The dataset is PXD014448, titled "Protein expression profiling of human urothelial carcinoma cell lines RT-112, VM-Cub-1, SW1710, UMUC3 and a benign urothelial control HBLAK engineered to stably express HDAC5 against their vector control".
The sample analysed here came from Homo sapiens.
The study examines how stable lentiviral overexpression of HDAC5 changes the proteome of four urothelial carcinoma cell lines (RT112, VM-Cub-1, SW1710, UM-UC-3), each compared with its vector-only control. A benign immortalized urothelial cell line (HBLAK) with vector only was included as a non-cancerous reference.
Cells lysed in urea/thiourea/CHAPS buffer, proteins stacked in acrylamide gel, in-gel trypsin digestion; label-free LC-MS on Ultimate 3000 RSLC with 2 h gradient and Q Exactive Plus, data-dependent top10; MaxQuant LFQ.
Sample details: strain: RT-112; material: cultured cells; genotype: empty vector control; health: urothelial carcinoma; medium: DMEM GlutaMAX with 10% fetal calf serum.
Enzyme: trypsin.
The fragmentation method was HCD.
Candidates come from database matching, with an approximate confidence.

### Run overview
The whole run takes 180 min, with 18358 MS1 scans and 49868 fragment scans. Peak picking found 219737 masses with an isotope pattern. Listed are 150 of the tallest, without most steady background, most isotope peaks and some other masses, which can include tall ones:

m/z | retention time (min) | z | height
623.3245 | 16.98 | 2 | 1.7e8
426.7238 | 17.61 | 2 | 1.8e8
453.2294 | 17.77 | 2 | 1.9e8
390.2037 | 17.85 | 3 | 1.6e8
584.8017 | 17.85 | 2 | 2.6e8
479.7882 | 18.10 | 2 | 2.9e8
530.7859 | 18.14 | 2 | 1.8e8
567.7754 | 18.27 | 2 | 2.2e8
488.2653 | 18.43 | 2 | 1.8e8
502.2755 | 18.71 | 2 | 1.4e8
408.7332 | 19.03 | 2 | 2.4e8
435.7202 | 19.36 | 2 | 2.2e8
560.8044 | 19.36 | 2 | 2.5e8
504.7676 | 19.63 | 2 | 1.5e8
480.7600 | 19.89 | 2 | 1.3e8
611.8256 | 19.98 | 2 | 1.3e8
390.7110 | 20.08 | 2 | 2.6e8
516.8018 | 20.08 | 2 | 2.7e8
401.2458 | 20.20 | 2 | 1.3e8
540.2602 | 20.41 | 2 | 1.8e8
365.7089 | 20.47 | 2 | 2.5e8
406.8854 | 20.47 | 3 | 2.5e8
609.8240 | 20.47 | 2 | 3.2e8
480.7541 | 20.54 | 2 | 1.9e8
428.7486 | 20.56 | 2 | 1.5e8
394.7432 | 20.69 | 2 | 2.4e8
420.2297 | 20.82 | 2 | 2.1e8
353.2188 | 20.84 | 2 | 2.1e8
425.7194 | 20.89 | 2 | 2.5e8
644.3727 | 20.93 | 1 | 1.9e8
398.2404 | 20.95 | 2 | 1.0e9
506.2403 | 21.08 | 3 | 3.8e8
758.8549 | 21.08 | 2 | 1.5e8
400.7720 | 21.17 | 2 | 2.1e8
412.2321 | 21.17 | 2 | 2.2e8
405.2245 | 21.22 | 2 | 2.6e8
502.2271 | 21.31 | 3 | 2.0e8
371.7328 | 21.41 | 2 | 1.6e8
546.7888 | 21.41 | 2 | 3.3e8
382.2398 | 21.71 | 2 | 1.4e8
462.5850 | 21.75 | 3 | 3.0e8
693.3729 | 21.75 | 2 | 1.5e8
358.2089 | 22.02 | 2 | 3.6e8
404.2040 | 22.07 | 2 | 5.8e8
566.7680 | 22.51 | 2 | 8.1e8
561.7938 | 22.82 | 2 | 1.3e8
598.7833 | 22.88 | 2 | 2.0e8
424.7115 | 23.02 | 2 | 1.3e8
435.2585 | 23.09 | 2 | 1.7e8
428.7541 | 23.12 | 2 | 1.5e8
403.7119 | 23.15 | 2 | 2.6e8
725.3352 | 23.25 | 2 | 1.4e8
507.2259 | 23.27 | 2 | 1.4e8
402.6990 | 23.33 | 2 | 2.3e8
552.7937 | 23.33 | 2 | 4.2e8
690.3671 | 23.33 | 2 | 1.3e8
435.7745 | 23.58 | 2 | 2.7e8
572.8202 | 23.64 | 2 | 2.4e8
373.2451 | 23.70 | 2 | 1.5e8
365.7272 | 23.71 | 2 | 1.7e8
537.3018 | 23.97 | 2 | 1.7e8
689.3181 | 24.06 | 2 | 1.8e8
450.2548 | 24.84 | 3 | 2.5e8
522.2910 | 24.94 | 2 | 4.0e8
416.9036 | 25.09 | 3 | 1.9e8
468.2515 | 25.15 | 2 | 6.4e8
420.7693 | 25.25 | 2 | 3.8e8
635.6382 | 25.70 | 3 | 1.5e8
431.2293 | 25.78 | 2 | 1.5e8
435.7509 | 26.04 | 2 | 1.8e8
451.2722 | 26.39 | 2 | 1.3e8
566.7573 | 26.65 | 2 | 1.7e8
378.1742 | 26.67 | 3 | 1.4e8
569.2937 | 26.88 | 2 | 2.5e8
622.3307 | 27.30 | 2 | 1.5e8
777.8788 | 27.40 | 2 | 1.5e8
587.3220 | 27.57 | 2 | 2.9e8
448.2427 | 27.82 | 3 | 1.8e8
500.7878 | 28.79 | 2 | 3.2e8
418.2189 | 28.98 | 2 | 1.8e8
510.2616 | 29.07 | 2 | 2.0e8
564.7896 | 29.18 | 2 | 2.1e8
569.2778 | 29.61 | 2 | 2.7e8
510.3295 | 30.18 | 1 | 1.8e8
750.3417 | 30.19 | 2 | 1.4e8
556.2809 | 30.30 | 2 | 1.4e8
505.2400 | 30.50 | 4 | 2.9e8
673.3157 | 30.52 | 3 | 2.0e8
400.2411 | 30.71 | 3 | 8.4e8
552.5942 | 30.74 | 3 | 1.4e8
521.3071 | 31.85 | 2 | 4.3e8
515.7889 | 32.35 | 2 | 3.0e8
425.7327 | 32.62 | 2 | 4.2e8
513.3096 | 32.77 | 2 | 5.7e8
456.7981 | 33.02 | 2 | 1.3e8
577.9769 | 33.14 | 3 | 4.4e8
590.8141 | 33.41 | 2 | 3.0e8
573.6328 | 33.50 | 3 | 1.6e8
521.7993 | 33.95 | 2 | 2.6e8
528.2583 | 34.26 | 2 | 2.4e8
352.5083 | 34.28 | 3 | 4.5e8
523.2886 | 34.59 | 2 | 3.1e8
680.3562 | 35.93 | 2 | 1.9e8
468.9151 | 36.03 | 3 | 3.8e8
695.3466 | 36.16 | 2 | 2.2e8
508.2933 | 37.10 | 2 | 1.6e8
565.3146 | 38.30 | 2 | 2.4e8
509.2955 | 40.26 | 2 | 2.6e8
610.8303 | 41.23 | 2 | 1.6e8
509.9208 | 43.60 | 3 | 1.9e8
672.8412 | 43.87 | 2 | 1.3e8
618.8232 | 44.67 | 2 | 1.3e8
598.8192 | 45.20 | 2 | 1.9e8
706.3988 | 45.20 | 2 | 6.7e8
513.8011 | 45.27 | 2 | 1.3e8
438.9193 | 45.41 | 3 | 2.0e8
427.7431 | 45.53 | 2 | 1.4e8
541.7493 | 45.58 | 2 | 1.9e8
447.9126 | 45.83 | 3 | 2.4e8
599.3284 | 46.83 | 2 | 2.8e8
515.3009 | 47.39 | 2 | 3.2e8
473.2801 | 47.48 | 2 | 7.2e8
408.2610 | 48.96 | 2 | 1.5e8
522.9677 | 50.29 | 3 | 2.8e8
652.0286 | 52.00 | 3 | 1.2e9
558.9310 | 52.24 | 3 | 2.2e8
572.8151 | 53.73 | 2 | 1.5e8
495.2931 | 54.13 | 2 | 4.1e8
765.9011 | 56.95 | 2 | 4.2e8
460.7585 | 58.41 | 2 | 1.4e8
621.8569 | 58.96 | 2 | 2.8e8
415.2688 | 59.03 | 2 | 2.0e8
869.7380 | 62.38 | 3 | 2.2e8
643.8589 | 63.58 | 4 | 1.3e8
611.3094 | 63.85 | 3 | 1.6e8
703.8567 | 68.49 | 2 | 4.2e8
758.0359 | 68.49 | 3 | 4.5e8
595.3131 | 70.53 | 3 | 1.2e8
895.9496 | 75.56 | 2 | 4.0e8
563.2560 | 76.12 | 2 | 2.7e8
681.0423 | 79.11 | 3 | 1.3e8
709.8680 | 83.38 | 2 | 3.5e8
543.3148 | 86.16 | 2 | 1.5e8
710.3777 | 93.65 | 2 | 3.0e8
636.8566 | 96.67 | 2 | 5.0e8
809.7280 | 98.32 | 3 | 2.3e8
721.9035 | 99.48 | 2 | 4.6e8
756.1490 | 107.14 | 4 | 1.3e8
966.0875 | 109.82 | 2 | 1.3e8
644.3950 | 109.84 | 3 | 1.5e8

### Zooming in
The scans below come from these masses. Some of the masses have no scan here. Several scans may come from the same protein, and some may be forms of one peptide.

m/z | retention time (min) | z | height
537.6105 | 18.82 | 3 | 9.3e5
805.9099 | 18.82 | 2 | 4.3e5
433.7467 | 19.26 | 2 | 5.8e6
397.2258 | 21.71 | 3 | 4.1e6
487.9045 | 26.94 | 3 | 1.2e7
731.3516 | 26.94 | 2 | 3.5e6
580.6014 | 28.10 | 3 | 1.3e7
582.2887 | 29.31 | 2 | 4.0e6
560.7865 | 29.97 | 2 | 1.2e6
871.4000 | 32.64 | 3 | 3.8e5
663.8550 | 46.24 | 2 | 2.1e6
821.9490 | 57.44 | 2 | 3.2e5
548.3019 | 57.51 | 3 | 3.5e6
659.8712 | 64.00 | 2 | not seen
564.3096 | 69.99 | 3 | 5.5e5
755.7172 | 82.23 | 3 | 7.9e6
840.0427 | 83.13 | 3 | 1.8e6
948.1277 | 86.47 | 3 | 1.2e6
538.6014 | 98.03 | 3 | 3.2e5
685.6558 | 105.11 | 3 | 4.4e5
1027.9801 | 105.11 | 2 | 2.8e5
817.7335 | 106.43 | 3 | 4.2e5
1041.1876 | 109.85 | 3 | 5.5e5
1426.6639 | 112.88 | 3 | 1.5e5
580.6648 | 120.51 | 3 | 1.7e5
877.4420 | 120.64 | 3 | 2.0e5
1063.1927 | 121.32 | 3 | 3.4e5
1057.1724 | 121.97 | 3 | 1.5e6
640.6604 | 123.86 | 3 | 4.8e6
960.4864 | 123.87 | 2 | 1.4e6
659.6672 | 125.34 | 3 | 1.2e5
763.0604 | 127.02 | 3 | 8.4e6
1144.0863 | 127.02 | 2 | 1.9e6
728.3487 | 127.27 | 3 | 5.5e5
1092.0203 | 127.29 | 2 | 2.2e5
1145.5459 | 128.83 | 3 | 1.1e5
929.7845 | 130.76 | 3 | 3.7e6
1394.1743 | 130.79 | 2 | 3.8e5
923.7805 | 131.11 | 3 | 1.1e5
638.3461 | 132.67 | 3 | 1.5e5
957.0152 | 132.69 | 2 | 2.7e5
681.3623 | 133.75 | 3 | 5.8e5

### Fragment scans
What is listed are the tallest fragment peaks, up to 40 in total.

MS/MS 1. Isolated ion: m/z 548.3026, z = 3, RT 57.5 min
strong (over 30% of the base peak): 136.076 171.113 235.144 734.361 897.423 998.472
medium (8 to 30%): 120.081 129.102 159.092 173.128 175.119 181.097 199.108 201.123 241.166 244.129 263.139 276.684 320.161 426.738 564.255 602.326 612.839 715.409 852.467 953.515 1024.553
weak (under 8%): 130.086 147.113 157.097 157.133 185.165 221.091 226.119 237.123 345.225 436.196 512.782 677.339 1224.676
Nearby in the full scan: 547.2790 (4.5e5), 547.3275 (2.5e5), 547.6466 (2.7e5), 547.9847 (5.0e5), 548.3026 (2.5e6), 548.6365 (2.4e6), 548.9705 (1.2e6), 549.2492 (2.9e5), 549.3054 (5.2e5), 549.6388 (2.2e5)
Best match: VYGVSLATHLQELGR (confidence 99%)
Protein: SH3 domain-binding protein 1 (SH3BP1, Q9Y3L3) (or a close relative)
Assigned peaks:
129.102 int(GV-CO)
136.076 immonium Y
157.097 int(GV)
171.113 int(LG)
173.128 int(SL-CO)
175.119 y1
201.123 int(SL)
221.091 int(YG)
226.119 int(GVS-H2O)
235.144 a2
244.129 int(GVS)
263.139 b2
320.161 b3
345.225 y3
426.738 y7++
512.782 y9++
602.326 y5
612.839 y11++
715.409 y6
852.467 y7
953.515 y8
1024.553 y9
1224.676 y11

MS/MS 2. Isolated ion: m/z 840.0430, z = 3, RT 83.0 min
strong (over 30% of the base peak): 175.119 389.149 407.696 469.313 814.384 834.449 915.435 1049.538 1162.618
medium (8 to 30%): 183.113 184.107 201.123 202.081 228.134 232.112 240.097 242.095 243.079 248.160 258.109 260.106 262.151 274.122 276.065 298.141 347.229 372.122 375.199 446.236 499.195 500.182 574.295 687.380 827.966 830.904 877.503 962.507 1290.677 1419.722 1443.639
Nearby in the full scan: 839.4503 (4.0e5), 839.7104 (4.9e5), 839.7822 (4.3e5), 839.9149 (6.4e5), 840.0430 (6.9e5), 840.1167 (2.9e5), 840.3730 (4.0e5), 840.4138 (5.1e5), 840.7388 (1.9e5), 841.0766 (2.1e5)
Best match: QEMQEVQSSRSGRGGN(deam)FGFGDSR via the M+1 peak (confidence 30%); alternatively QEMQEVQ(deam)SSRSGRGGNFGFGDSR via the M+1 peak (confidence 15%); alternatively QEMQEVQSSRSGRGGNFGFGDSR via the M+2 peak (confidence 10%)
Either deamidation, or the instrument picked a heavier isotope.
Protein: Heterogeneous nuclear ribonucleoproteins A2/B1 (HNRNPA2B1, P22626), if the peptide is right
Assigned peaks (first sequence):
175.119 y1
240.097 b2-H2O
258.109 b2
262.151 y2
372.122 b3-NH3
389.149 b3
499.195 b4-H2O
500.182 b4-NH3

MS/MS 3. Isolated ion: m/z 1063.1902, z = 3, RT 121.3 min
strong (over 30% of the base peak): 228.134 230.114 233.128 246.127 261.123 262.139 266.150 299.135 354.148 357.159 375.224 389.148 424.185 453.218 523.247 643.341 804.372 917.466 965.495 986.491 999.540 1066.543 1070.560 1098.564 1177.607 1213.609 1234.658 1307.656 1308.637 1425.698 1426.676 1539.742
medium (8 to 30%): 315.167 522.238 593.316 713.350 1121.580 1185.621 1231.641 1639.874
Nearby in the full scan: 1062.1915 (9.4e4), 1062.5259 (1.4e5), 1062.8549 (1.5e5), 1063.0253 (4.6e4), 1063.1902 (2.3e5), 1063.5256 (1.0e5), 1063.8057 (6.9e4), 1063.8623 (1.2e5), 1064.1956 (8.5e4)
Best match: TQSINVLSGVWVAYENPDFTGEQYILDK via the M+1 peak (confidence 75%); alternatively TQSINVLSGVWVAYEN(deam)PDFTGEQYILDK (confidence 15%)
Either deamidation, or the instrument picked a heavier isotope.
Protein: Beta/gamma crystallin domain-containing protein 1 (CRYBG1, Q9Y4K1)
Assigned peaks (first sequence):
230.114 b2
262.139 y2
299.135 b3-H2O
315.167 int(SIN)
375.224 y3
643.341 b6
713.350 y12++
965.495 y8
986.491 y26+++
999.540 b10
1066.543 y9
1185.621 b11
1213.609 y10
1425.698 y12
1539.742 y13

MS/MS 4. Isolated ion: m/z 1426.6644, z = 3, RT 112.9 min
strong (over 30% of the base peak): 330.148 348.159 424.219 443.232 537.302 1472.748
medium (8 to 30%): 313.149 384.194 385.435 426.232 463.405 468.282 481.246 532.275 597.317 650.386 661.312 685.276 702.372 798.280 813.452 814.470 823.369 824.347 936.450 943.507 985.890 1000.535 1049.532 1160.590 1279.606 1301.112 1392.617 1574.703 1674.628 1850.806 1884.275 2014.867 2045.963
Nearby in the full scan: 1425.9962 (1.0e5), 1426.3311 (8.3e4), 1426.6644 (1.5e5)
Best match: M(ox)LSLAEQQLVDC(cam)AQDFNNHGC(cam)QGGLPSQAFEYILYNK via the M+3 peak (confidence 60%); alternatively M(ox)LSLAEQQLVDC(cam)AQDFNNHGC(cam)Q(deam)GGLPSQAFEYILYNK via the M+2 peak (confidence 10%); alternatively M(ox)LSLAEQQLVDC(cam)AQDFN(deam)NHGC(cam)QGGLPSQAFEYILYNK via the M+2 peak (confidence 5%); alternatively M(ox)LSLAEQQLVDC(cam)AQDFNN(deam)HGC(cam)QGGLPSQAFEYILYNK via the M+2 peak (confidence 5%)
Either deamidation, or the instrument picked a heavier isotope.
Protein: Pro-cathepsin H (CTSH, P09668)
Assigned peaks (first sequence):
313.149 int(PSQ)
330.148 b3-H2O
348.159 b3
424.219 y3
426.232 int(LPSQ)
443.232 b4-H2O
468.282 b5-CH4SO
532.275 b5
537.302 y4
650.386 y5
661.312 b6
813.452 y6
1160.590 y9
1472.748 y12

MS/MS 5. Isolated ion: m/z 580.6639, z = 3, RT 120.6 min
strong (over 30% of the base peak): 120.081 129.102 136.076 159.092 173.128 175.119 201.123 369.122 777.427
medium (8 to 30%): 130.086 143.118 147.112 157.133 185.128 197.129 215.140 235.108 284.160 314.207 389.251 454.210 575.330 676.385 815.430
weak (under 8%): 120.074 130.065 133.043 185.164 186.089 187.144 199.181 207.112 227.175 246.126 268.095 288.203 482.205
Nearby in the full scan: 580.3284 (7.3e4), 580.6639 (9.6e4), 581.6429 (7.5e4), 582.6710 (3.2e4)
Best match: SLIAYLTTVTTWTIR via the M+1 peak (confidence 99%)
Protein: Conserved oligomeric Golgi complex subunit 4 (COG4, Q9H9E3)
Assigned peaks:
136.076 immonium Y
157.133 int(IA-CO)
159.092 immonium W
173.128 a2
175.119 y1
185.128 int(IA)
187.144 int(LT-CO)
197.129 int(LT-H2O)
199.181 int(LI-CO)
201.123 b2
207.112 int(AY-CO)
215.140 int(LT)
227.175 int(LI)
235.108 int(AY)
288.203 y2
314.207 b3
389.251 y3
575.330 y4
676.385 y5
777.427 y6

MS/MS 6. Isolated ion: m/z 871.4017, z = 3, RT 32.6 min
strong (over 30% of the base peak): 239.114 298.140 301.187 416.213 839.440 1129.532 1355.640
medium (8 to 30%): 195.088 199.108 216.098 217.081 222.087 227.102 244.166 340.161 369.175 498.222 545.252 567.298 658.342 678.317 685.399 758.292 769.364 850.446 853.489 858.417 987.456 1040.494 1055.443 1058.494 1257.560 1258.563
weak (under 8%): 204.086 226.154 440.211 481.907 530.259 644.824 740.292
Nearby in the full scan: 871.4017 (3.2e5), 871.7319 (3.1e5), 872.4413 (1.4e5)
Best match: THTDSSEKELEPEAAEEALEN(deam)GPK (confidence 99%)
Protein: Golgi resident protein GCP60 (ACBD3, Q9H3P7)
Assigned peaks:
199.108 int(EP-CO)
217.081 int(TD)
226.154 y2-H2O
227.102 int(EP)
239.114 b2
244.166 y2
298.140 int(PEA)
301.187 y3
340.161 b3
369.175 int(PEAA)
416.213 y4
545.252 y5
658.342 y6
678.317 y13++
740.292 b7-H2O
758.292 b7
858.417 y8
987.456 y9
1040.494 y10-H2O
1058.494 y10
1129.532 y11
1257.560 b11
1258.563 y12
1355.640 y13

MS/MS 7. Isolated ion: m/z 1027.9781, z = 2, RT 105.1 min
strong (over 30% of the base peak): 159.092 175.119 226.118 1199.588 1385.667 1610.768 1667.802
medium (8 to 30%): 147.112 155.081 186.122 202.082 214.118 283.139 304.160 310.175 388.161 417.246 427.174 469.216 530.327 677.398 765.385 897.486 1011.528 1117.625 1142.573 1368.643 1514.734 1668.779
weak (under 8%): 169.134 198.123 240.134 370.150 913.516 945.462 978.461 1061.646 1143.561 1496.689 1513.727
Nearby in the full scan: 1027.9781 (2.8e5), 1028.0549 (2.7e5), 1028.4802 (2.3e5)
Best match: NSWGPQWGMNGYFLIER (confidence 99%)
Protein: Pro-cathepsin H (CTSH, P09668)
Assigned peaks:
155.081 int(GP)
159.092 immonium W
175.119 y1
198.123 int(PQ-CO)
202.082 b2
226.118 int(PQ)
283.139 int(GPQ)
304.160 y2
370.150 b3-H2O
388.161 b3
417.246 y3
427.174 b4-H2O
530.327 y4
677.398 y5
897.486 y7
1011.528 y8
1142.573 y9
1199.588 y10
1368.643 y11-NH3
1385.667 y11
1496.689 y12-NH3
1513.727 y12
1514.734 y12 13C
1610.768 y13
1667.802 y14

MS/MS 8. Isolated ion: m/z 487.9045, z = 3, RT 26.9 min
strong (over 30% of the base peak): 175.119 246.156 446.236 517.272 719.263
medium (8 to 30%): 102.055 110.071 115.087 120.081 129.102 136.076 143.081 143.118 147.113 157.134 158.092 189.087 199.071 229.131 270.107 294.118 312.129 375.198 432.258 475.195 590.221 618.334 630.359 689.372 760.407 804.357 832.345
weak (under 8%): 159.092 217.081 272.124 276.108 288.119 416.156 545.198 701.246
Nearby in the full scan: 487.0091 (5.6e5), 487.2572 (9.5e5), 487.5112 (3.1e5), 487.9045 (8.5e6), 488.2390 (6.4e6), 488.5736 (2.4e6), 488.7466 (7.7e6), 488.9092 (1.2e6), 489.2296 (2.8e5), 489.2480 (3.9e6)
Best match: SSHYDELLAAEAR (confidence 99%)
Protein: Staphylococcal nuclease domain-containing protein 1 (SND1, Q7KZF4)
Assigned peaks:
102.055 immonium E
110.071 immonium H
115.087 int(AA-CO)
136.076 immonium Y
143.081 int(AA)
158.092 y1-NH3
175.119 y1
229.131 y2-NH3
246.156 y2
272.124 int(AAE)
294.118 b3-H2O
312.129 b3
375.198 y3
416.156 int(HYD)
446.236 y4
475.195 b4
517.272 y5
545.198 int(HYDE)
590.221 b5
630.359 y6
701.246 b6-H2O
719.263 b6
804.357 a7
832.345 b7

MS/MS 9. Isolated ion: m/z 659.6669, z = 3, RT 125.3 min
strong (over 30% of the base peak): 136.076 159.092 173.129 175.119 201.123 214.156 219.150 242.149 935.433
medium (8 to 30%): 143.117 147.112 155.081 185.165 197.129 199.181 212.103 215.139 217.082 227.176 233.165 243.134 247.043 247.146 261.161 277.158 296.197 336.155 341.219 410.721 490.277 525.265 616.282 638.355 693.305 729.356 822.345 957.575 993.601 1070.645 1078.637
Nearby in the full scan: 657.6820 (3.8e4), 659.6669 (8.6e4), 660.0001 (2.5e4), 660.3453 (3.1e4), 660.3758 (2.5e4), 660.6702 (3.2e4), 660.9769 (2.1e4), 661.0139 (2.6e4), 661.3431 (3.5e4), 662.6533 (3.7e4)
Best match: (cam)-AIVDC(cam)IISIIEENSESK (confidence 70%)
Protein: Coatomer subunit gamma-1 (COPG1, Q9Y678), if the peptide is right
Assigned peaks:
147.112 y1
214.156 a2
242.149 b2
341.219 b3
616.282 b5
693.305 y6
729.356 b6
822.345 y7
935.433 y8

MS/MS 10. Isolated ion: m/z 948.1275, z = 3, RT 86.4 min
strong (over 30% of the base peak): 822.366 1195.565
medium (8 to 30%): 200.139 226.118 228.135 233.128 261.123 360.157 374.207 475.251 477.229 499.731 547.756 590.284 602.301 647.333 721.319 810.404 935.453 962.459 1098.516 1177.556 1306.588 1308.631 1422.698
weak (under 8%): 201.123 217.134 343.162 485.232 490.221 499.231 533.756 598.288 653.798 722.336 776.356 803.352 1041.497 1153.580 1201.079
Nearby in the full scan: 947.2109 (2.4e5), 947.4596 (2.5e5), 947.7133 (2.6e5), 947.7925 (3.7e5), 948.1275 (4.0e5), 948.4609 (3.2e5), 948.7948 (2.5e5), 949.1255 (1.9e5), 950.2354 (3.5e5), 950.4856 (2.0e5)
Best match: no confident match

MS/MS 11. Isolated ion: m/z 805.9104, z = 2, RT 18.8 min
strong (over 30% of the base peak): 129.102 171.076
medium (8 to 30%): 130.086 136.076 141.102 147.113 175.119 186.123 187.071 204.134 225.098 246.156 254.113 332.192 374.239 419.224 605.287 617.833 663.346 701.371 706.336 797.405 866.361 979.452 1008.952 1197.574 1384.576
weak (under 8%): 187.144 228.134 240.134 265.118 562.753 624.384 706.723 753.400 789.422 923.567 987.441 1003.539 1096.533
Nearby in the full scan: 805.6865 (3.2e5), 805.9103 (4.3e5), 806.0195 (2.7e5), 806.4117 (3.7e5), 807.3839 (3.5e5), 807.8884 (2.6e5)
Best match: EGVKTENNDHINLK (confidence 99%)
Protein: Small ubiquitin-related modifier 2 (SUMO2, P61956)
Assigned peaks:
129.102 y1-H2O
130.086 y1-NH3
147.113 y1
187.071 b2
374.239 y3
562.753 b10++
624.384 y5
663.346 y11++
797.405 parent-NH3++
987.441 b9
1096.533 y9
1197.574 y10

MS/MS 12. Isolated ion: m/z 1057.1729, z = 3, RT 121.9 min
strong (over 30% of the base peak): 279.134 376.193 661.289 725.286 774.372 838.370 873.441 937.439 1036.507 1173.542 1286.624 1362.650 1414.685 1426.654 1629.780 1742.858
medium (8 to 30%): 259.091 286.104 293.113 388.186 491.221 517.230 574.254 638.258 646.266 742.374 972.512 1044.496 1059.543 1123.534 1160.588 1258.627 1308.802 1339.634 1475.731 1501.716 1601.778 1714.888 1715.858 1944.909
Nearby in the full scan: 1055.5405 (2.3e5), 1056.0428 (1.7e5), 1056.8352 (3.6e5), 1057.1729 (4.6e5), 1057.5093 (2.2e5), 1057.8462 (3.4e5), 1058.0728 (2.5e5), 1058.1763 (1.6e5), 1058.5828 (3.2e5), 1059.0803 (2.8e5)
Best match: LEKQSLTHGSSGYINSTGSTRGHASTSSYR (confidence 30%); alternatively ELPEPLMTFDLYDDWM(ox)RAASLKEPGAR via the M+2 peak (confidence 10%); alternatively ELPEPLM(ox)TFDLYDDWMRAASLKEPGAR via the M+2 peak (confidence 10%)
Assigned peaks (first sequence):
742.374 b14-H2O++
1944.909 y18

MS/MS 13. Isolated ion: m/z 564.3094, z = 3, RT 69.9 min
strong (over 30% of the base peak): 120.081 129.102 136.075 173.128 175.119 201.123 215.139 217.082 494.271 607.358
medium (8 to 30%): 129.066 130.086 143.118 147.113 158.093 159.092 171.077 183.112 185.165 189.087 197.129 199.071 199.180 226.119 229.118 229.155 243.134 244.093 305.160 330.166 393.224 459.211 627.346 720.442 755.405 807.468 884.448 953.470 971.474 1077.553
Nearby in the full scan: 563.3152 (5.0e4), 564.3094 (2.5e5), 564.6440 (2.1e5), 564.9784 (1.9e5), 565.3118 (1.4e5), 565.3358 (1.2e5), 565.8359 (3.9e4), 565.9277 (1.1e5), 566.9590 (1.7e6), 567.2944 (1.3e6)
Best match: ELRVEQESLLTAFR (confidence 99%)
Protein: Ataxin-10 (ATXN10, Q9UBB4)
Assigned peaks:
120.081 immonium F
158.093 y1-NH3
173.128 int(SL-CO)
175.119 y1
183.112 int(SL-H2O)
189.087 int(ES-CO)
199.071 int(ES-H2O)
201.123 int(SL)
215.139 a2
217.082 int(ES)
229.118 int(VE)
243.134 b2
305.160 y2-NH3
330.166 int(ESL)
393.224 y3
494.271 y4
607.358 y5
627.346 b5
720.442 y6
755.405 b6
807.468 y7
884.448 b7
953.470 b8-H2O
971.474 b8

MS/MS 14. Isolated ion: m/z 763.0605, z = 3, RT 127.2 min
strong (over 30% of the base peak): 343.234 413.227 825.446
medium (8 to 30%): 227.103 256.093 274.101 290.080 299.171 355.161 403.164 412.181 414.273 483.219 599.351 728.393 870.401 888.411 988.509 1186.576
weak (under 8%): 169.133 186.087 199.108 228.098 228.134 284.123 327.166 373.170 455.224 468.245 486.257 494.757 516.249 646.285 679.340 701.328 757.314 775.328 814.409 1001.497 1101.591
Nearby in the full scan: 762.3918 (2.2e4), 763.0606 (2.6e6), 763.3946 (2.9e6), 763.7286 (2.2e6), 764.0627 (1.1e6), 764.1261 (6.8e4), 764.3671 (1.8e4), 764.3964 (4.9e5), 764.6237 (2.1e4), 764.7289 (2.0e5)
Best match: DGTVLC(cam)ELINALYPEGQAPVK (confidence 99%)
Protein: Transgelin-2 (TAGLN2, P37802)
Assigned peaks:
186.087 int(NA)
199.108 int(PE-CO)
227.103 int(PE)
228.134 int(IN)
256.093 b3-H2O
274.101 b3
284.123 int(PEG)
290.080 int(C(cam)E)
299.171 int(INA)
343.234 y3
355.161 b4-H2O
373.170 b4
403.164 int(LC(cam)E)
412.181 int(PEGQ)
413.227 y8++
414.273 y4
468.245 b5-H2O
483.219 int(PEGQA)
486.257 b5
494.757 y9++
516.249 int(LC(cam)EL)
599.351 y6
646.285 b6
728.393 y7
757.314 b7-H2O
775.328 b7
825.446 y8
870.401 b8-H2O
888.411 b8
988.509 y9
1001.497 b9
1101.591 y10
1186.576 b11

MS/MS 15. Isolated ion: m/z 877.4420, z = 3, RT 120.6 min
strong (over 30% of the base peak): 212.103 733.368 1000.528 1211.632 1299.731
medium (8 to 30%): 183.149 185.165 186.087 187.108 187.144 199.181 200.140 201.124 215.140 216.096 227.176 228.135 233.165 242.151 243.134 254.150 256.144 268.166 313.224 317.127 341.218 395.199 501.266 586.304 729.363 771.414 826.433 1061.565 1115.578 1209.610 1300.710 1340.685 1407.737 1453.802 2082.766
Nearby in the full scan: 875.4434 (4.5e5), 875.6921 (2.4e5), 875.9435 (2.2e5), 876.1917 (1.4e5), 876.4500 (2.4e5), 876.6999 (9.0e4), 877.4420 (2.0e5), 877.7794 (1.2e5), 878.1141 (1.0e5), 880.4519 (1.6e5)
Best match: GQMLLEVSYGGSPVPNPGIFFTYR via the M+1 peak (confidence 90%)
Protein: Plexin-B2 (PLXNB2, O15031)
Assigned peaks:
186.087 b2
187.108 int(VS)
199.181 int(LL-CO)
212.103 int(PN)
215.140 int(LE-CO)
227.176 int(LL)
243.134 int(LE)
268.166 int(PGI)
317.127 b3
586.304 y4
733.368 y5
771.414 b7
1000.528 y8
1211.632 y10
1407.737 y12

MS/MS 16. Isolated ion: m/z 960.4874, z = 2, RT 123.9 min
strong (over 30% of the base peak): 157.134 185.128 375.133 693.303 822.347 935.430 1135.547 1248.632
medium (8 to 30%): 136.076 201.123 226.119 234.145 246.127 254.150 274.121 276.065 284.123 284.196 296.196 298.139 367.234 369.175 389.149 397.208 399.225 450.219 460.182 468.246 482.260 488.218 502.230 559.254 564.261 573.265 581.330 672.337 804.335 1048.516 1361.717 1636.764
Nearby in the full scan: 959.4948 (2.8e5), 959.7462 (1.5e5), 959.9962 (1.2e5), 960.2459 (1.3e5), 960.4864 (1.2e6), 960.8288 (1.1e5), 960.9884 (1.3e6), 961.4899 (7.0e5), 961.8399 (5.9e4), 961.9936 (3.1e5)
Best match: AIVDC(cam)IISIIEENSESK (confidence 99%)
Protein: Coatomer subunit gamma-1 (COPG1, Q9Y678)
Assigned peaks:
157.134 a2
185.128 b2
201.123 int(IS)
234.145 y2
246.127 int(C(cam)I-CO)
274.121 int(C(cam)I)
276.065 int(DC(cam))
284.196 b3
375.133 int(VDC(cam))
389.149 int(DC(cam)I)
399.225 b4
450.219 y4
488.218 int(IVDC(cam))
502.230 int(DC(cam)II)
559.254 b5
564.261 y5
672.337 b6
693.303 y6
804.335 y7-H2O
822.347 y7
935.430 y8
1048.516 y9
1135.547 y10
1248.632 y11
1361.717 y12
1636.764 y14

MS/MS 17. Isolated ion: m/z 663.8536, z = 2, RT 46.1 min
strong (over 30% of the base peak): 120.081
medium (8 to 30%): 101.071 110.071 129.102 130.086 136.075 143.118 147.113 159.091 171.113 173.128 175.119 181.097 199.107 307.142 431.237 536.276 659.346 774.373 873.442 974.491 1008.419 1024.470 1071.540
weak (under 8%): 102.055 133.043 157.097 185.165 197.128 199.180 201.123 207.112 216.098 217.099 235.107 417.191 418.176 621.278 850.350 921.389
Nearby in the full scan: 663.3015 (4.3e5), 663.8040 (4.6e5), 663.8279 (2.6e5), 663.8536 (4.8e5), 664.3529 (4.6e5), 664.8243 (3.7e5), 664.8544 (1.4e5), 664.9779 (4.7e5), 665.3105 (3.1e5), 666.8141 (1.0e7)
Best match: VGVPTVDLDAQGR (confidence 99%)
Protein: RNA helicase aquarius (AQR, O60306)
Assigned peaks:
101.071 immonium Q
129.102 a2
157.097 b2
175.119 y1
431.237 y4
536.276 y10++
659.346 y6
774.373 y7
873.442 y8
974.491 y9
1071.540 y10
Further peaks fit a co-eluting peptide: GLFSANDWQC(cam)K/2 at m/z 663.30, with y1 147.113, b2 171.113, y2 307.142, y4 621.278, y6 850.350, y7 921.389, y8 1008.419

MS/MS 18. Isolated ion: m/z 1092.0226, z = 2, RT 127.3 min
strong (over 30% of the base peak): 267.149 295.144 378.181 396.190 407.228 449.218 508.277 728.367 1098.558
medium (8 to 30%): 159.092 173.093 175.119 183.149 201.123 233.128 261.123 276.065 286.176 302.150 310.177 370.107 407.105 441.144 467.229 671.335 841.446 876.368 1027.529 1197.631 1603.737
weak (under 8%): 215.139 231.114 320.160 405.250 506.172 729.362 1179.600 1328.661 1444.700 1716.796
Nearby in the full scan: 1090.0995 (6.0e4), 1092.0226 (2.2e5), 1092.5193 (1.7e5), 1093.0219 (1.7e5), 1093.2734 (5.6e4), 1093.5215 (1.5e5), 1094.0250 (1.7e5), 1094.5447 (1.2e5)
Best match: FFTAIC(cam)DMVAWLGYTPYK (confidence 99%)
Protein: Glutamine--tRNA ligase (QARS1, P47897)
Assigned peaks:
159.092 immonium W
173.093 int(TA)
231.114 int(MV)
233.128 int(PY-CO)
261.123 int(PY)
267.149 a2
276.065 int(C(cam)D)
286.176 int(TAI)
295.144 b2
302.150 int(FTA-H2O)
310.177 y2
320.160 int(FTA)
378.181 b3-H2O
396.190 b3
407.105 int(C(cam)DM)
407.228 y3
449.218 b4-H2O
467.229 b4
506.172 int(C(cam)DMV)
508.277 y4
671.335 y5
728.367 y6
841.446 y7
1027.529 y8
1098.558 y9
1179.600 y10-H2O
1197.631 y10
1328.661 y11
1603.737 y13
1716.796 y14

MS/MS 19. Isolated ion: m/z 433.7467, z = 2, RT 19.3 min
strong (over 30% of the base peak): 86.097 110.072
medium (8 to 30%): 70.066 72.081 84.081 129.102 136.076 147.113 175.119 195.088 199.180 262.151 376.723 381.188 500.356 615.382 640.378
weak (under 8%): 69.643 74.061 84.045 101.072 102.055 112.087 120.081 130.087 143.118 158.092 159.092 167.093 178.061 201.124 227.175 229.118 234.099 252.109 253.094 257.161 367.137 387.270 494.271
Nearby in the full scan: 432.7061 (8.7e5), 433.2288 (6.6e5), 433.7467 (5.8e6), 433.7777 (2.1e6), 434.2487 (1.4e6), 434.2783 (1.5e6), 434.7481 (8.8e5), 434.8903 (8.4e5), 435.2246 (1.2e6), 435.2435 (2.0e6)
Best match: GGHDILVR (confidence 99%)
Protein: Coatomer subunit gamma-1 (COPG1, Q9Y678)
Assigned peaks:
72.081 immonium V
86.097 immonium L/I
110.072 immonium H
112.087 immonium R-NH3
158.092 y1-NH3
167.093 int(GH-CO)
175.119 y1
195.088 int(GH)
199.180 int(IL-CO)
201.124 int(DI-CO)
227.175 int(IL)
229.118 int(DI)
234.099 b3-H2O
252.109 b3
253.094 int(HD)
257.161 y2-NH3
367.137 b4
376.723 y6++
387.270 y3
500.356 y4
615.382 y5

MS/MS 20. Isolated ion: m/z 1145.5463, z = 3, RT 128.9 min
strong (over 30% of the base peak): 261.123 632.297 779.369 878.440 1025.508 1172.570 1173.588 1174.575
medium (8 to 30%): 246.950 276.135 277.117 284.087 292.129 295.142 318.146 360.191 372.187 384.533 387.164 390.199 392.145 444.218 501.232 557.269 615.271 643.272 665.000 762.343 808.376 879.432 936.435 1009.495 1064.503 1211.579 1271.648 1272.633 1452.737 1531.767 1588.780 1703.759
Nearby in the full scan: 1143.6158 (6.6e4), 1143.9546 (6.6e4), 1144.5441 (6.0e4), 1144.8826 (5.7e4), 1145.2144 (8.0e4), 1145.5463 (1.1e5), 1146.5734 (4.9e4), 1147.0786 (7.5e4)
Best match: AGYLSTNTQQFVAAFEDGPYVFFVFNQQDK via the M+3 peak (confidence 99%)
Protein: Plexin-B2 (PLXNB2, O15031)
Assigned peaks:
261.123 int(PY)
276.135 int(QF)
277.117 int(FE)
292.129 b3
318.146 int(GPY)
360.191 int(PYV)
372.187 y3-H2O
390.199 y3
392.145 int(FED)
501.232 y4-NH3
615.271 y5-NH3
632.297 y5
762.343 y6-NH3
779.369 y6
808.376 b8
878.440 y7
936.435 b9
1025.508 y8
1064.503 b10
1172.570 y9
1211.579 b11
1271.648 y10
1452.737 b14
1531.767 y12
1588.780 y13

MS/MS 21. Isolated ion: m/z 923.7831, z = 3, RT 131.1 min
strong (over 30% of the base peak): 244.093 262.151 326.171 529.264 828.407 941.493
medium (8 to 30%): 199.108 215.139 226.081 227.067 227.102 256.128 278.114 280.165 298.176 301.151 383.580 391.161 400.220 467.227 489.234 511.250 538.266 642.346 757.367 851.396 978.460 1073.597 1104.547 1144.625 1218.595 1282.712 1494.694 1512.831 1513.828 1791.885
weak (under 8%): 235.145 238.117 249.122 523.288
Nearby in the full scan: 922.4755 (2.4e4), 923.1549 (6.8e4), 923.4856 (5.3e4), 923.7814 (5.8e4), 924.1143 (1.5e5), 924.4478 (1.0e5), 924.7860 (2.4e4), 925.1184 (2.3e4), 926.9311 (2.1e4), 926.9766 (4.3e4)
Best match: DQFPEVYVPTVFENYIADIEVD(-h2o)GK (confidence 85%)
Protein: Rho-related GTP-binding protein RhoC (RHOC, P08134)
Assigned peaks:
199.108 int(PT)
226.081 b2-H2O
227.067 b2-NH3
227.102 int(PE)
244.093 b2
256.128 y5-H2O++
278.114 int(NY)
280.165 int(VPT-H2O)
298.176 int(VPT)
301.151 y3
326.171 int(PEV)
391.161 b3
400.220 y4
489.234 int(PEVY)
511.250 y5-H2O
529.264 y5
642.346 y6
757.367 y7
828.407 y8
941.493 y9
978.460 b8
1104.547 y10
1218.595 y11
1494.694 y13
1791.885 y16

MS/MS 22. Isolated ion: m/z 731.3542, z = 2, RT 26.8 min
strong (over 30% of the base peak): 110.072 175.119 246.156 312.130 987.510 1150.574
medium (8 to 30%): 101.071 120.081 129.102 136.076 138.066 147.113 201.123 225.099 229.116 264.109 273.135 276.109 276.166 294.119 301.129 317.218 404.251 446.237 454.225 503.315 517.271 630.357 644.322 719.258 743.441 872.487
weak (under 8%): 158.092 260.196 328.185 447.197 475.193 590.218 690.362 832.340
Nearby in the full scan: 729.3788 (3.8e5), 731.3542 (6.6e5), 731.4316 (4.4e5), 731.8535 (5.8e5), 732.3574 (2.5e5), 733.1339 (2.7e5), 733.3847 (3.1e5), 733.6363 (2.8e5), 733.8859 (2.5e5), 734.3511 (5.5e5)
Same neutral mass as scan 8, in a different charge state and at about the same time. The peaks in common include that scan's b5, b6, b7, y1, y2, y4, y5 and y6.
Best match: SSHYDELLAAEAR (confidence 99%)
Protein: Staphylococcal nuclease domain-containing protein 1 (SND1, Q7KZF4)
Assigned peaks:
110.072 immonium H
136.076 immonium Y
158.092 y1-NH3
175.119 y1
225.099 int(SH)
246.156 y2
273.135 int(HY-CO)
294.119 b3-H2O
301.129 int(HY)
312.130 b3
446.237 y4
447.197 a4
475.193 b4
517.271 y5
590.218 b5
630.357 y6
644.322 y11++
719.258 b6
743.441 y7
832.340 b7
872.487 y8
987.510 y9
1150.574 y10

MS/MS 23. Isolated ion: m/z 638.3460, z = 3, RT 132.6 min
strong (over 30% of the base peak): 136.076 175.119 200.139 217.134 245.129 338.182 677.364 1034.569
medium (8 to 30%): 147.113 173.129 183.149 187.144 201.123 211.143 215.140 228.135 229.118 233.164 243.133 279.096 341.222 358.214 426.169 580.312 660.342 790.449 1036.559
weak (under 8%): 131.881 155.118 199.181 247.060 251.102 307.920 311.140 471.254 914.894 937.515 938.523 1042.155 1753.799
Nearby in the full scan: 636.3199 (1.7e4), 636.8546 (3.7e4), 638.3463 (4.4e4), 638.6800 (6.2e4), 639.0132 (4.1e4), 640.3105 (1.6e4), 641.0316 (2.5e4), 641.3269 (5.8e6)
Best match: NLIDYFIPFLPLEYR (confidence 99%)
Protein: Torsin-3A (TOR3A, Q9H497) (or a close relative)
Assigned peaks:
136.076 immonium Y
175.119 y1
183.149 int(IP-CO)
200.139 a2
201.123 int(ID-CO)
211.143 int(IP)
215.140 int(LE-CO)
217.134 int(PF-CO)
228.135 b2
229.118 int(ID)
243.133 int(LE)
245.129 int(PF)
251.102 int(DY-CO)
279.096 int(DY)
311.140 int(YF)
338.182 y2
341.222 b3
358.214 int(FIP)
426.169 int(DYF)
580.312 y4
660.342 y5-NH3
677.364 y5
790.449 y6
937.515 y7
938.523 y7 13C
1034.569 y8

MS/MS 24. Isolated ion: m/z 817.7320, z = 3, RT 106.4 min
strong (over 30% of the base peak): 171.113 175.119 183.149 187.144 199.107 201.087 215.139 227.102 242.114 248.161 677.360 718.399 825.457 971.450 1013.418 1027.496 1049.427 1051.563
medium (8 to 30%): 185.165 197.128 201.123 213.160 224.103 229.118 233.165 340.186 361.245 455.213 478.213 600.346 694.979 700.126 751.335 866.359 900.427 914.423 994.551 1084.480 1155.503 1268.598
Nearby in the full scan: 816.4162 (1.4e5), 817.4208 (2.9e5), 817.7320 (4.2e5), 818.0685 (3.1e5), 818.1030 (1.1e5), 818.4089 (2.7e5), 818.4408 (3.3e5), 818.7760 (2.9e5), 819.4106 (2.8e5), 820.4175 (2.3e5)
Best match: VAN(deam)GQYSHLVLLAAFDC(cam)IDDTK (confidence 80%)
Protein: Pumilio homolog 3 (PUM3, Q15397), if the peptide is right
Assigned peaks:
171.113 b2
248.161 y2
478.213 y4
751.335 y6
866.359 y7
971.450 b9
1013.418 y8
1084.480 y9
1155.503 y10
1268.598 y11

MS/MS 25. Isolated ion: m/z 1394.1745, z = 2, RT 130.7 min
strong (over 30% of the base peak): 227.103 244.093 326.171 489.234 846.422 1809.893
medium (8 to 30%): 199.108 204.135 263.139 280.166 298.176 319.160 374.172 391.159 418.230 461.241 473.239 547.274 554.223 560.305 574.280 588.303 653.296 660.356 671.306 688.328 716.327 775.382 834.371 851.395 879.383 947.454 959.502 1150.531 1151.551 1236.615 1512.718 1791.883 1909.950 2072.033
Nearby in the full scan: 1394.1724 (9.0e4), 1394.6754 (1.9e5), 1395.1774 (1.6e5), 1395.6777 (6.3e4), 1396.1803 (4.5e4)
Against scan 21, the neutral mass is about 18.01 Da heavier. Shared peaks include scan 21's b2 and b3. Moved by the same mass: scan 21's y3 to 319.160, y4 to 418.230, y5 to 547.274, y6 to 660.356, y7 to 775.382.
Best match: DQFPEVYVPTVFENYIADIEVDGK (confidence 99%)
Protein: Rho-related GTP-binding protein RhoC (RHOC, P08134)
Assigned peaks:
199.108 int(PT)
204.135 y2
227.103 int(PE)
244.093 b2
263.139 int(VY)
280.166 int(VPT-H2O)
298.176 int(VPT)
319.160 y3
326.171 int(PEV)
374.172 int(FPE)
391.159 b3
418.230 y4
461.241 int(YVPT)
473.239 int(FPEV)
489.234 int(PEVY)
547.274 y5
554.223 int(FENY)
588.303 int(PEVYV)
660.356 y6
688.328 a6
716.327 b6
775.382 y7
846.422 y8
851.395 a7
879.383 b7
959.502 y9
1236.615 y11
1512.718 y13
1791.883 y16-H2O
1809.893 y16
2072.033 y18

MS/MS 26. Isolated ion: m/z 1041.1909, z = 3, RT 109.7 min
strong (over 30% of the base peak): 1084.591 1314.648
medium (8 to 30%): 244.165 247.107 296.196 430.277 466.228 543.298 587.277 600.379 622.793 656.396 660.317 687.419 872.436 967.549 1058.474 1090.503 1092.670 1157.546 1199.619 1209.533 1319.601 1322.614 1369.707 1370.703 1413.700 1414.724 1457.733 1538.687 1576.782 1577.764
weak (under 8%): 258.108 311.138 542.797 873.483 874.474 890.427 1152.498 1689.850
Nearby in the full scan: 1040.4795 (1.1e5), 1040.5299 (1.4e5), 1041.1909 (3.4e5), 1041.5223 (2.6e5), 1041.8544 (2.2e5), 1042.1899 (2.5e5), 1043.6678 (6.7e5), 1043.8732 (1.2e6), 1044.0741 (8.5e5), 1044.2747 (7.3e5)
Best match: EEFKQEVEATAGLLYVDDPNWSGIGVVR (confidence 90%)
Protein: Pyridoxal-dependent decarboxylase domain-containing protein 1 (PDXDC1, Q6P996)
Assigned peaks:
258.108 int(QE)
430.277 y4
542.797 y10++
587.277 b10-H2O++
600.379 y6
622.793 b11-H2O++
660.317 b12++
687.419 y7
873.483 y8
890.427 b7
1084.591 y10
1090.503 b9
1199.619 y11
1314.648 y12
1319.601 b12
1413.700 y13
1576.782 y14
1689.850 y15
Further peaks fit a co-eluting peptide: YPSSNPESPVVIFYSEIGSEEFSNFHR/3 at m/z 1040.15, with b10 1058.474, y9 1152.498, b11 1157.546, y10 1209.533, y11 1322.614, y13 1538.687

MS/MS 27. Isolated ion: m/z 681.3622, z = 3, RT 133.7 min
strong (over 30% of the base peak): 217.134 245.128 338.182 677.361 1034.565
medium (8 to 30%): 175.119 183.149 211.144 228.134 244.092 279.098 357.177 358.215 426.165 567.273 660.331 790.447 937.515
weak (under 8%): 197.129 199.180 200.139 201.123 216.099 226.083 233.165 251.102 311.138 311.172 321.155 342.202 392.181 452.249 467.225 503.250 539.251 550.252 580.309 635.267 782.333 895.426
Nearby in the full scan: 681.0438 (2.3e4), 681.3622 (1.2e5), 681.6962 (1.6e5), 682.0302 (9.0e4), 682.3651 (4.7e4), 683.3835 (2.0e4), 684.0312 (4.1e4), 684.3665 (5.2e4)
Against scan 23, the neutral mass is about 129.05 Da heavier. The peaks in common include scan 23's y1, y2, y4, y5, y6, y7 and y8. Shifted by that mass: that scan's b2 to 357.177 (b3 here).
Best match: ENLIDYFIPFLPLEYR (confidence 99%)
Protein: Torsin-3A (TOR3A, Q9H497)
Assigned peaks:
175.119 y1
183.149 int(IP-CO)
200.139 int(NL-CO)
211.144 int(IP)
216.099 a2
217.134 int(PF-CO)
226.083 b2-H2O
228.134 int(NL)
244.092 b2
245.128 int(PF)
251.102 int(DY-CO)
279.098 int(DY)
311.138 int(YF)
321.155 y2-NH3
338.182 y2
342.202 int(LID)
357.177 b3
358.215 int(FIP)
392.181 int(IDY)
426.165 int(DYF)
452.249 b4-H2O
467.225 y3
503.250 int(PLEY)
539.251 int(IDYF)
567.273 b5-H2O
580.309 y4
660.331 y5-NH3
677.361 y5
790.447 y6
895.426 b7
937.515 y7
1034.565 y8

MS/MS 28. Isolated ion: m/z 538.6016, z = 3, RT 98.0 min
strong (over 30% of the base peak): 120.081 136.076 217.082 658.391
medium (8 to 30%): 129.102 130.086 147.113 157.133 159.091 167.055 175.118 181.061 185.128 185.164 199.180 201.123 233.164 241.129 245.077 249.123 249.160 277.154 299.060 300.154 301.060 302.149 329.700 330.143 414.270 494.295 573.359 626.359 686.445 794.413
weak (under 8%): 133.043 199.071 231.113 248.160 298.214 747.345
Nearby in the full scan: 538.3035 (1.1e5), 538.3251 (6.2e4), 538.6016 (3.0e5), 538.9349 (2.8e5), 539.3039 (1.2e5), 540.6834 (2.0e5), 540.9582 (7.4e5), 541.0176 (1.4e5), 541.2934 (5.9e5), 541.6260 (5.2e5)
Best match: DEYLADLYHFVTK (confidence 90%)
Protein: SH3 domain-binding protein 1 (SH3BP1, Q9Y3L3) (or a close relative)
Assigned peaks:
120.081 immonium F
129.102 y1-H2O
130.086 y1-NH3
136.076 immonium Y
147.113 y1
157.133 int(LA-CO)
185.128 int(LA)
201.123 int(VT)
217.082 a2
245.077 b2
248.160 y2
249.160 int(YL-CO)
277.154 int(YL)
300.154 int(LAD)
494.295 y4
794.413 y6

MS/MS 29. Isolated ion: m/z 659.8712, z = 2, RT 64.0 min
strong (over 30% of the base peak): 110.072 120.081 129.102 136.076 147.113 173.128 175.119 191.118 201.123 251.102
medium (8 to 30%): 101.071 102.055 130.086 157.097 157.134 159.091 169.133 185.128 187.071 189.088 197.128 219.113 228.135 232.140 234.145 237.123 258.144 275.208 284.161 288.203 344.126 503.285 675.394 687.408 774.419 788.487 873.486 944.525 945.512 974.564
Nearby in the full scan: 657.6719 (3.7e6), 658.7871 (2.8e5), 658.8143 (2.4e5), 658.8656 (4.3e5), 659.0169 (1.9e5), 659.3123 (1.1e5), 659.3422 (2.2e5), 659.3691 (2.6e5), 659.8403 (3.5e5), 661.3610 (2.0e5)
Best match: TVTASIKPKC(cam)GR via the M+1 peak (confidence 40%); alternatively TRKASAQASLASK (confidence 15%)
The fragments do not clearly separate these candidates.
Protein: Prolyl 3-hydroxylase 2 (P3H2, Q8IVL5), if the peptide is right
Assigned peaks (first sequence):
173.128 a2
175.119 y1
201.123 b2
232.140 y2
284.161 b3-H2O
945.512 y8

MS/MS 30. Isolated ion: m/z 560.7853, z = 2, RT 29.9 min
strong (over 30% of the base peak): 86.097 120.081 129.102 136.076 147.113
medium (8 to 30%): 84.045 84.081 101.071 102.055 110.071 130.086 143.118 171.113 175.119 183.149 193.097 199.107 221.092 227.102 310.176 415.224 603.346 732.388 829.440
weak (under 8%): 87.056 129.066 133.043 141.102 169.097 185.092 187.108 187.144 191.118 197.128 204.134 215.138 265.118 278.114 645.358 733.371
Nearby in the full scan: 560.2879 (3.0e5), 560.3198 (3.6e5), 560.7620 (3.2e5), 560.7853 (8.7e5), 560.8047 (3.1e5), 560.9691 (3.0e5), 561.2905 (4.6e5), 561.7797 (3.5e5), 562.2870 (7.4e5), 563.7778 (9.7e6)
Best match: GYAPESVLER (confidence 99%)
Protein: Pseudouridylate synthase 1 homolog (PUS1, Q9Y606)
Assigned peaks:
84.045 immonium E-H2O
86.097 immonium L/I
102.055 immonium E
136.076 immonium Y
141.102 int(AP-CO)
169.097 int(AP)
175.119 y1
187.108 int(SV)
193.097 a2
199.107 int(PE-CO)
221.092 b2
227.102 int(PE)
415.224 y7++
603.346 y5
732.388 y6
829.440 y7

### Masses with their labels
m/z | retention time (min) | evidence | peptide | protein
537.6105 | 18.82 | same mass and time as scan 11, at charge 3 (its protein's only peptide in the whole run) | EGVKTENNDHINLK | SUMO2 (rests on one peptide)
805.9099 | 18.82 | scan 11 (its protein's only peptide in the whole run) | EGVKTENNDHINLK | SUMO2 (rests on one peptide)
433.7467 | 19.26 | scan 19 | GGHDILVR | COPG1
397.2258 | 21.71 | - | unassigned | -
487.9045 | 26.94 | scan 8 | SSHYDELLAAEAR | SND1
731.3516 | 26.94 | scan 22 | SSHYDELLAAEAR | SND1
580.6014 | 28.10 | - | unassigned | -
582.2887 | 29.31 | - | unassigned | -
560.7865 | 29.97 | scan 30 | GYAPESVLER | PUS1
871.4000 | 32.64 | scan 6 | THTDSSEKELEPEAAEEALEN(deam)GPK | ACBD3
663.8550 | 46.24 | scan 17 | VGVPTVDLDAQGR | AQR
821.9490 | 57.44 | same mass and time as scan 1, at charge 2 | VYGVSLATHLQELGR | SH3BP1 (or a close relative)
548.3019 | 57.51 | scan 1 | VYGVSLATHLQELGR | SH3BP1 (or a close relative)
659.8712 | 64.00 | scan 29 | TVTASIKPKC(cam)GR via the M+1 peak (only a guess) | P3H2, if the peptide is right
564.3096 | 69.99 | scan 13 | ELRVEQESLLTAFR | ATXN10
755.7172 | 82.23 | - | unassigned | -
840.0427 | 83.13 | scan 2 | QEMQEVQSSRSGRGGN(deam)FGFGDSR via the M+1 peak (only a guess) | HNRNPA2B1, if the peptide is right
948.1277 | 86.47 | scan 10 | unassigned | -
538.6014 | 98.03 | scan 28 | DEYLADLYHFVTK | SH3BP1 (or a close relative)
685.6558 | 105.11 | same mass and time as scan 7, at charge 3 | NSWGPQWGMNGYFLIER | CTSH
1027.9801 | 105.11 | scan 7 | NSWGPQWGMNGYFLIER | CTSH
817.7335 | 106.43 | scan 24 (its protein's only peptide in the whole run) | VAN(deam)GQYSHLVLLAAFDC(cam)IDDTK (uncertain) | PUM3, if the peptide is right (rests on one peptide)
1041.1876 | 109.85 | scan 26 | EEFKQEVEATAGLLYVDDPNWSGIGVVR | PDXDC1
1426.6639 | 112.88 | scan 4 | M(ox)LSLAEQQLVDC(cam)AQDFNNHGC(cam)QGGLPSQAFEYILYNK via the M+3 peak (uncertain) | CTSH
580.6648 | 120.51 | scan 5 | SLIAYLTTVTTWTIR via the M+1 peak | COG4
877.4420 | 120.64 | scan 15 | GQMLLEVSYGGSPVPNPGIFFTYR via the M+1 peak | PLXNB2
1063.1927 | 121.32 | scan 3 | TQSINVLSGVWVAYENPDFTGEQYILDK via the M+1 peak (uncertain) | CRYBG1
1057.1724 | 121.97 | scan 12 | LEKQSLTHGSSGYINSTGSTRGHASTSSYR (only a guess) | -
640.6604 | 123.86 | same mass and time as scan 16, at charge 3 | AIVDC(cam)IISIIEENSESK | COPG1
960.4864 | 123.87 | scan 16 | AIVDC(cam)IISIIEENSESK | COPG1
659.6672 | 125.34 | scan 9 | (cam)-AIVDC(cam)IISIIEENSESK (uncertain) | COPG1, if the peptide is right
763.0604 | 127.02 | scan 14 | DGTVLC(cam)ELINALYPEGQAPVK | TAGLN2
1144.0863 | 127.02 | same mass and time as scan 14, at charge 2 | DGTVLC(cam)ELINALYPEGQAPVK | TAGLN2
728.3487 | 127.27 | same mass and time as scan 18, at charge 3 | FFTAIC(cam)DMVAWLGYTPYK | QARS1
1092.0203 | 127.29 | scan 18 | FFTAIC(cam)DMVAWLGYTPYK | QARS1
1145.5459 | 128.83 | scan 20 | AGYLSTNTQQFVAAFEDGPYVFFVFNQQDK via the M+3 peak | PLXNB2
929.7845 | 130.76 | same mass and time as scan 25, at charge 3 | DQFPEVYVPTVFENYIADIEVDGK | RHOC
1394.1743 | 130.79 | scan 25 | DQFPEVYVPTVFENYIADIEVDGK | RHOC
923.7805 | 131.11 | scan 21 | DQFPEVYVPTVFENYIADIEVD(-h2o)GK | RHOC
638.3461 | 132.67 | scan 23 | NLIDYFIPFLPLEYR | TOR3A (or a close relative)
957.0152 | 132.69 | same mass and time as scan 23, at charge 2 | NLIDYFIPFLPLEYR | TOR3A (or a close relative)
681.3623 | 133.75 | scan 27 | ENLIDYFIPFLPLEYR | TOR3A

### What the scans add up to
- Scans 1 and 28: 2 peptides of SH3 domain-binding protein 1 (SH3BP1, Q9Y3L3). These scans cover residues 207-219 and 273-287 of its 701 residues. Each could also come from a close relative.
- Scans 4 and 7: 2 peptides of Pro-cathepsin H (CTSH, P09668). These scans cover residues 161-197 and 301-317 of its 335 residues.
- Scans 15 and 20: 2 peptides of Plexin-B2 (PLXNB2, O15031). These scans cover residues 208-237 and 957-980 of its 1838 residues.
- Scans 16 and 19: 2 peptides of Coatomer subunit gamma-1 (COPG1, Q9Y678). These scans cover residues 416-432 and 836-843 of its 874 residues. Scan 9 may belong here too.
- Scans 23 and 27: 2 peptides of Torsin-3A (TOR3A, Q9H497). These scans cover residues 326-341 of its 397 residues. 1 of the peptides could also come from a close relative.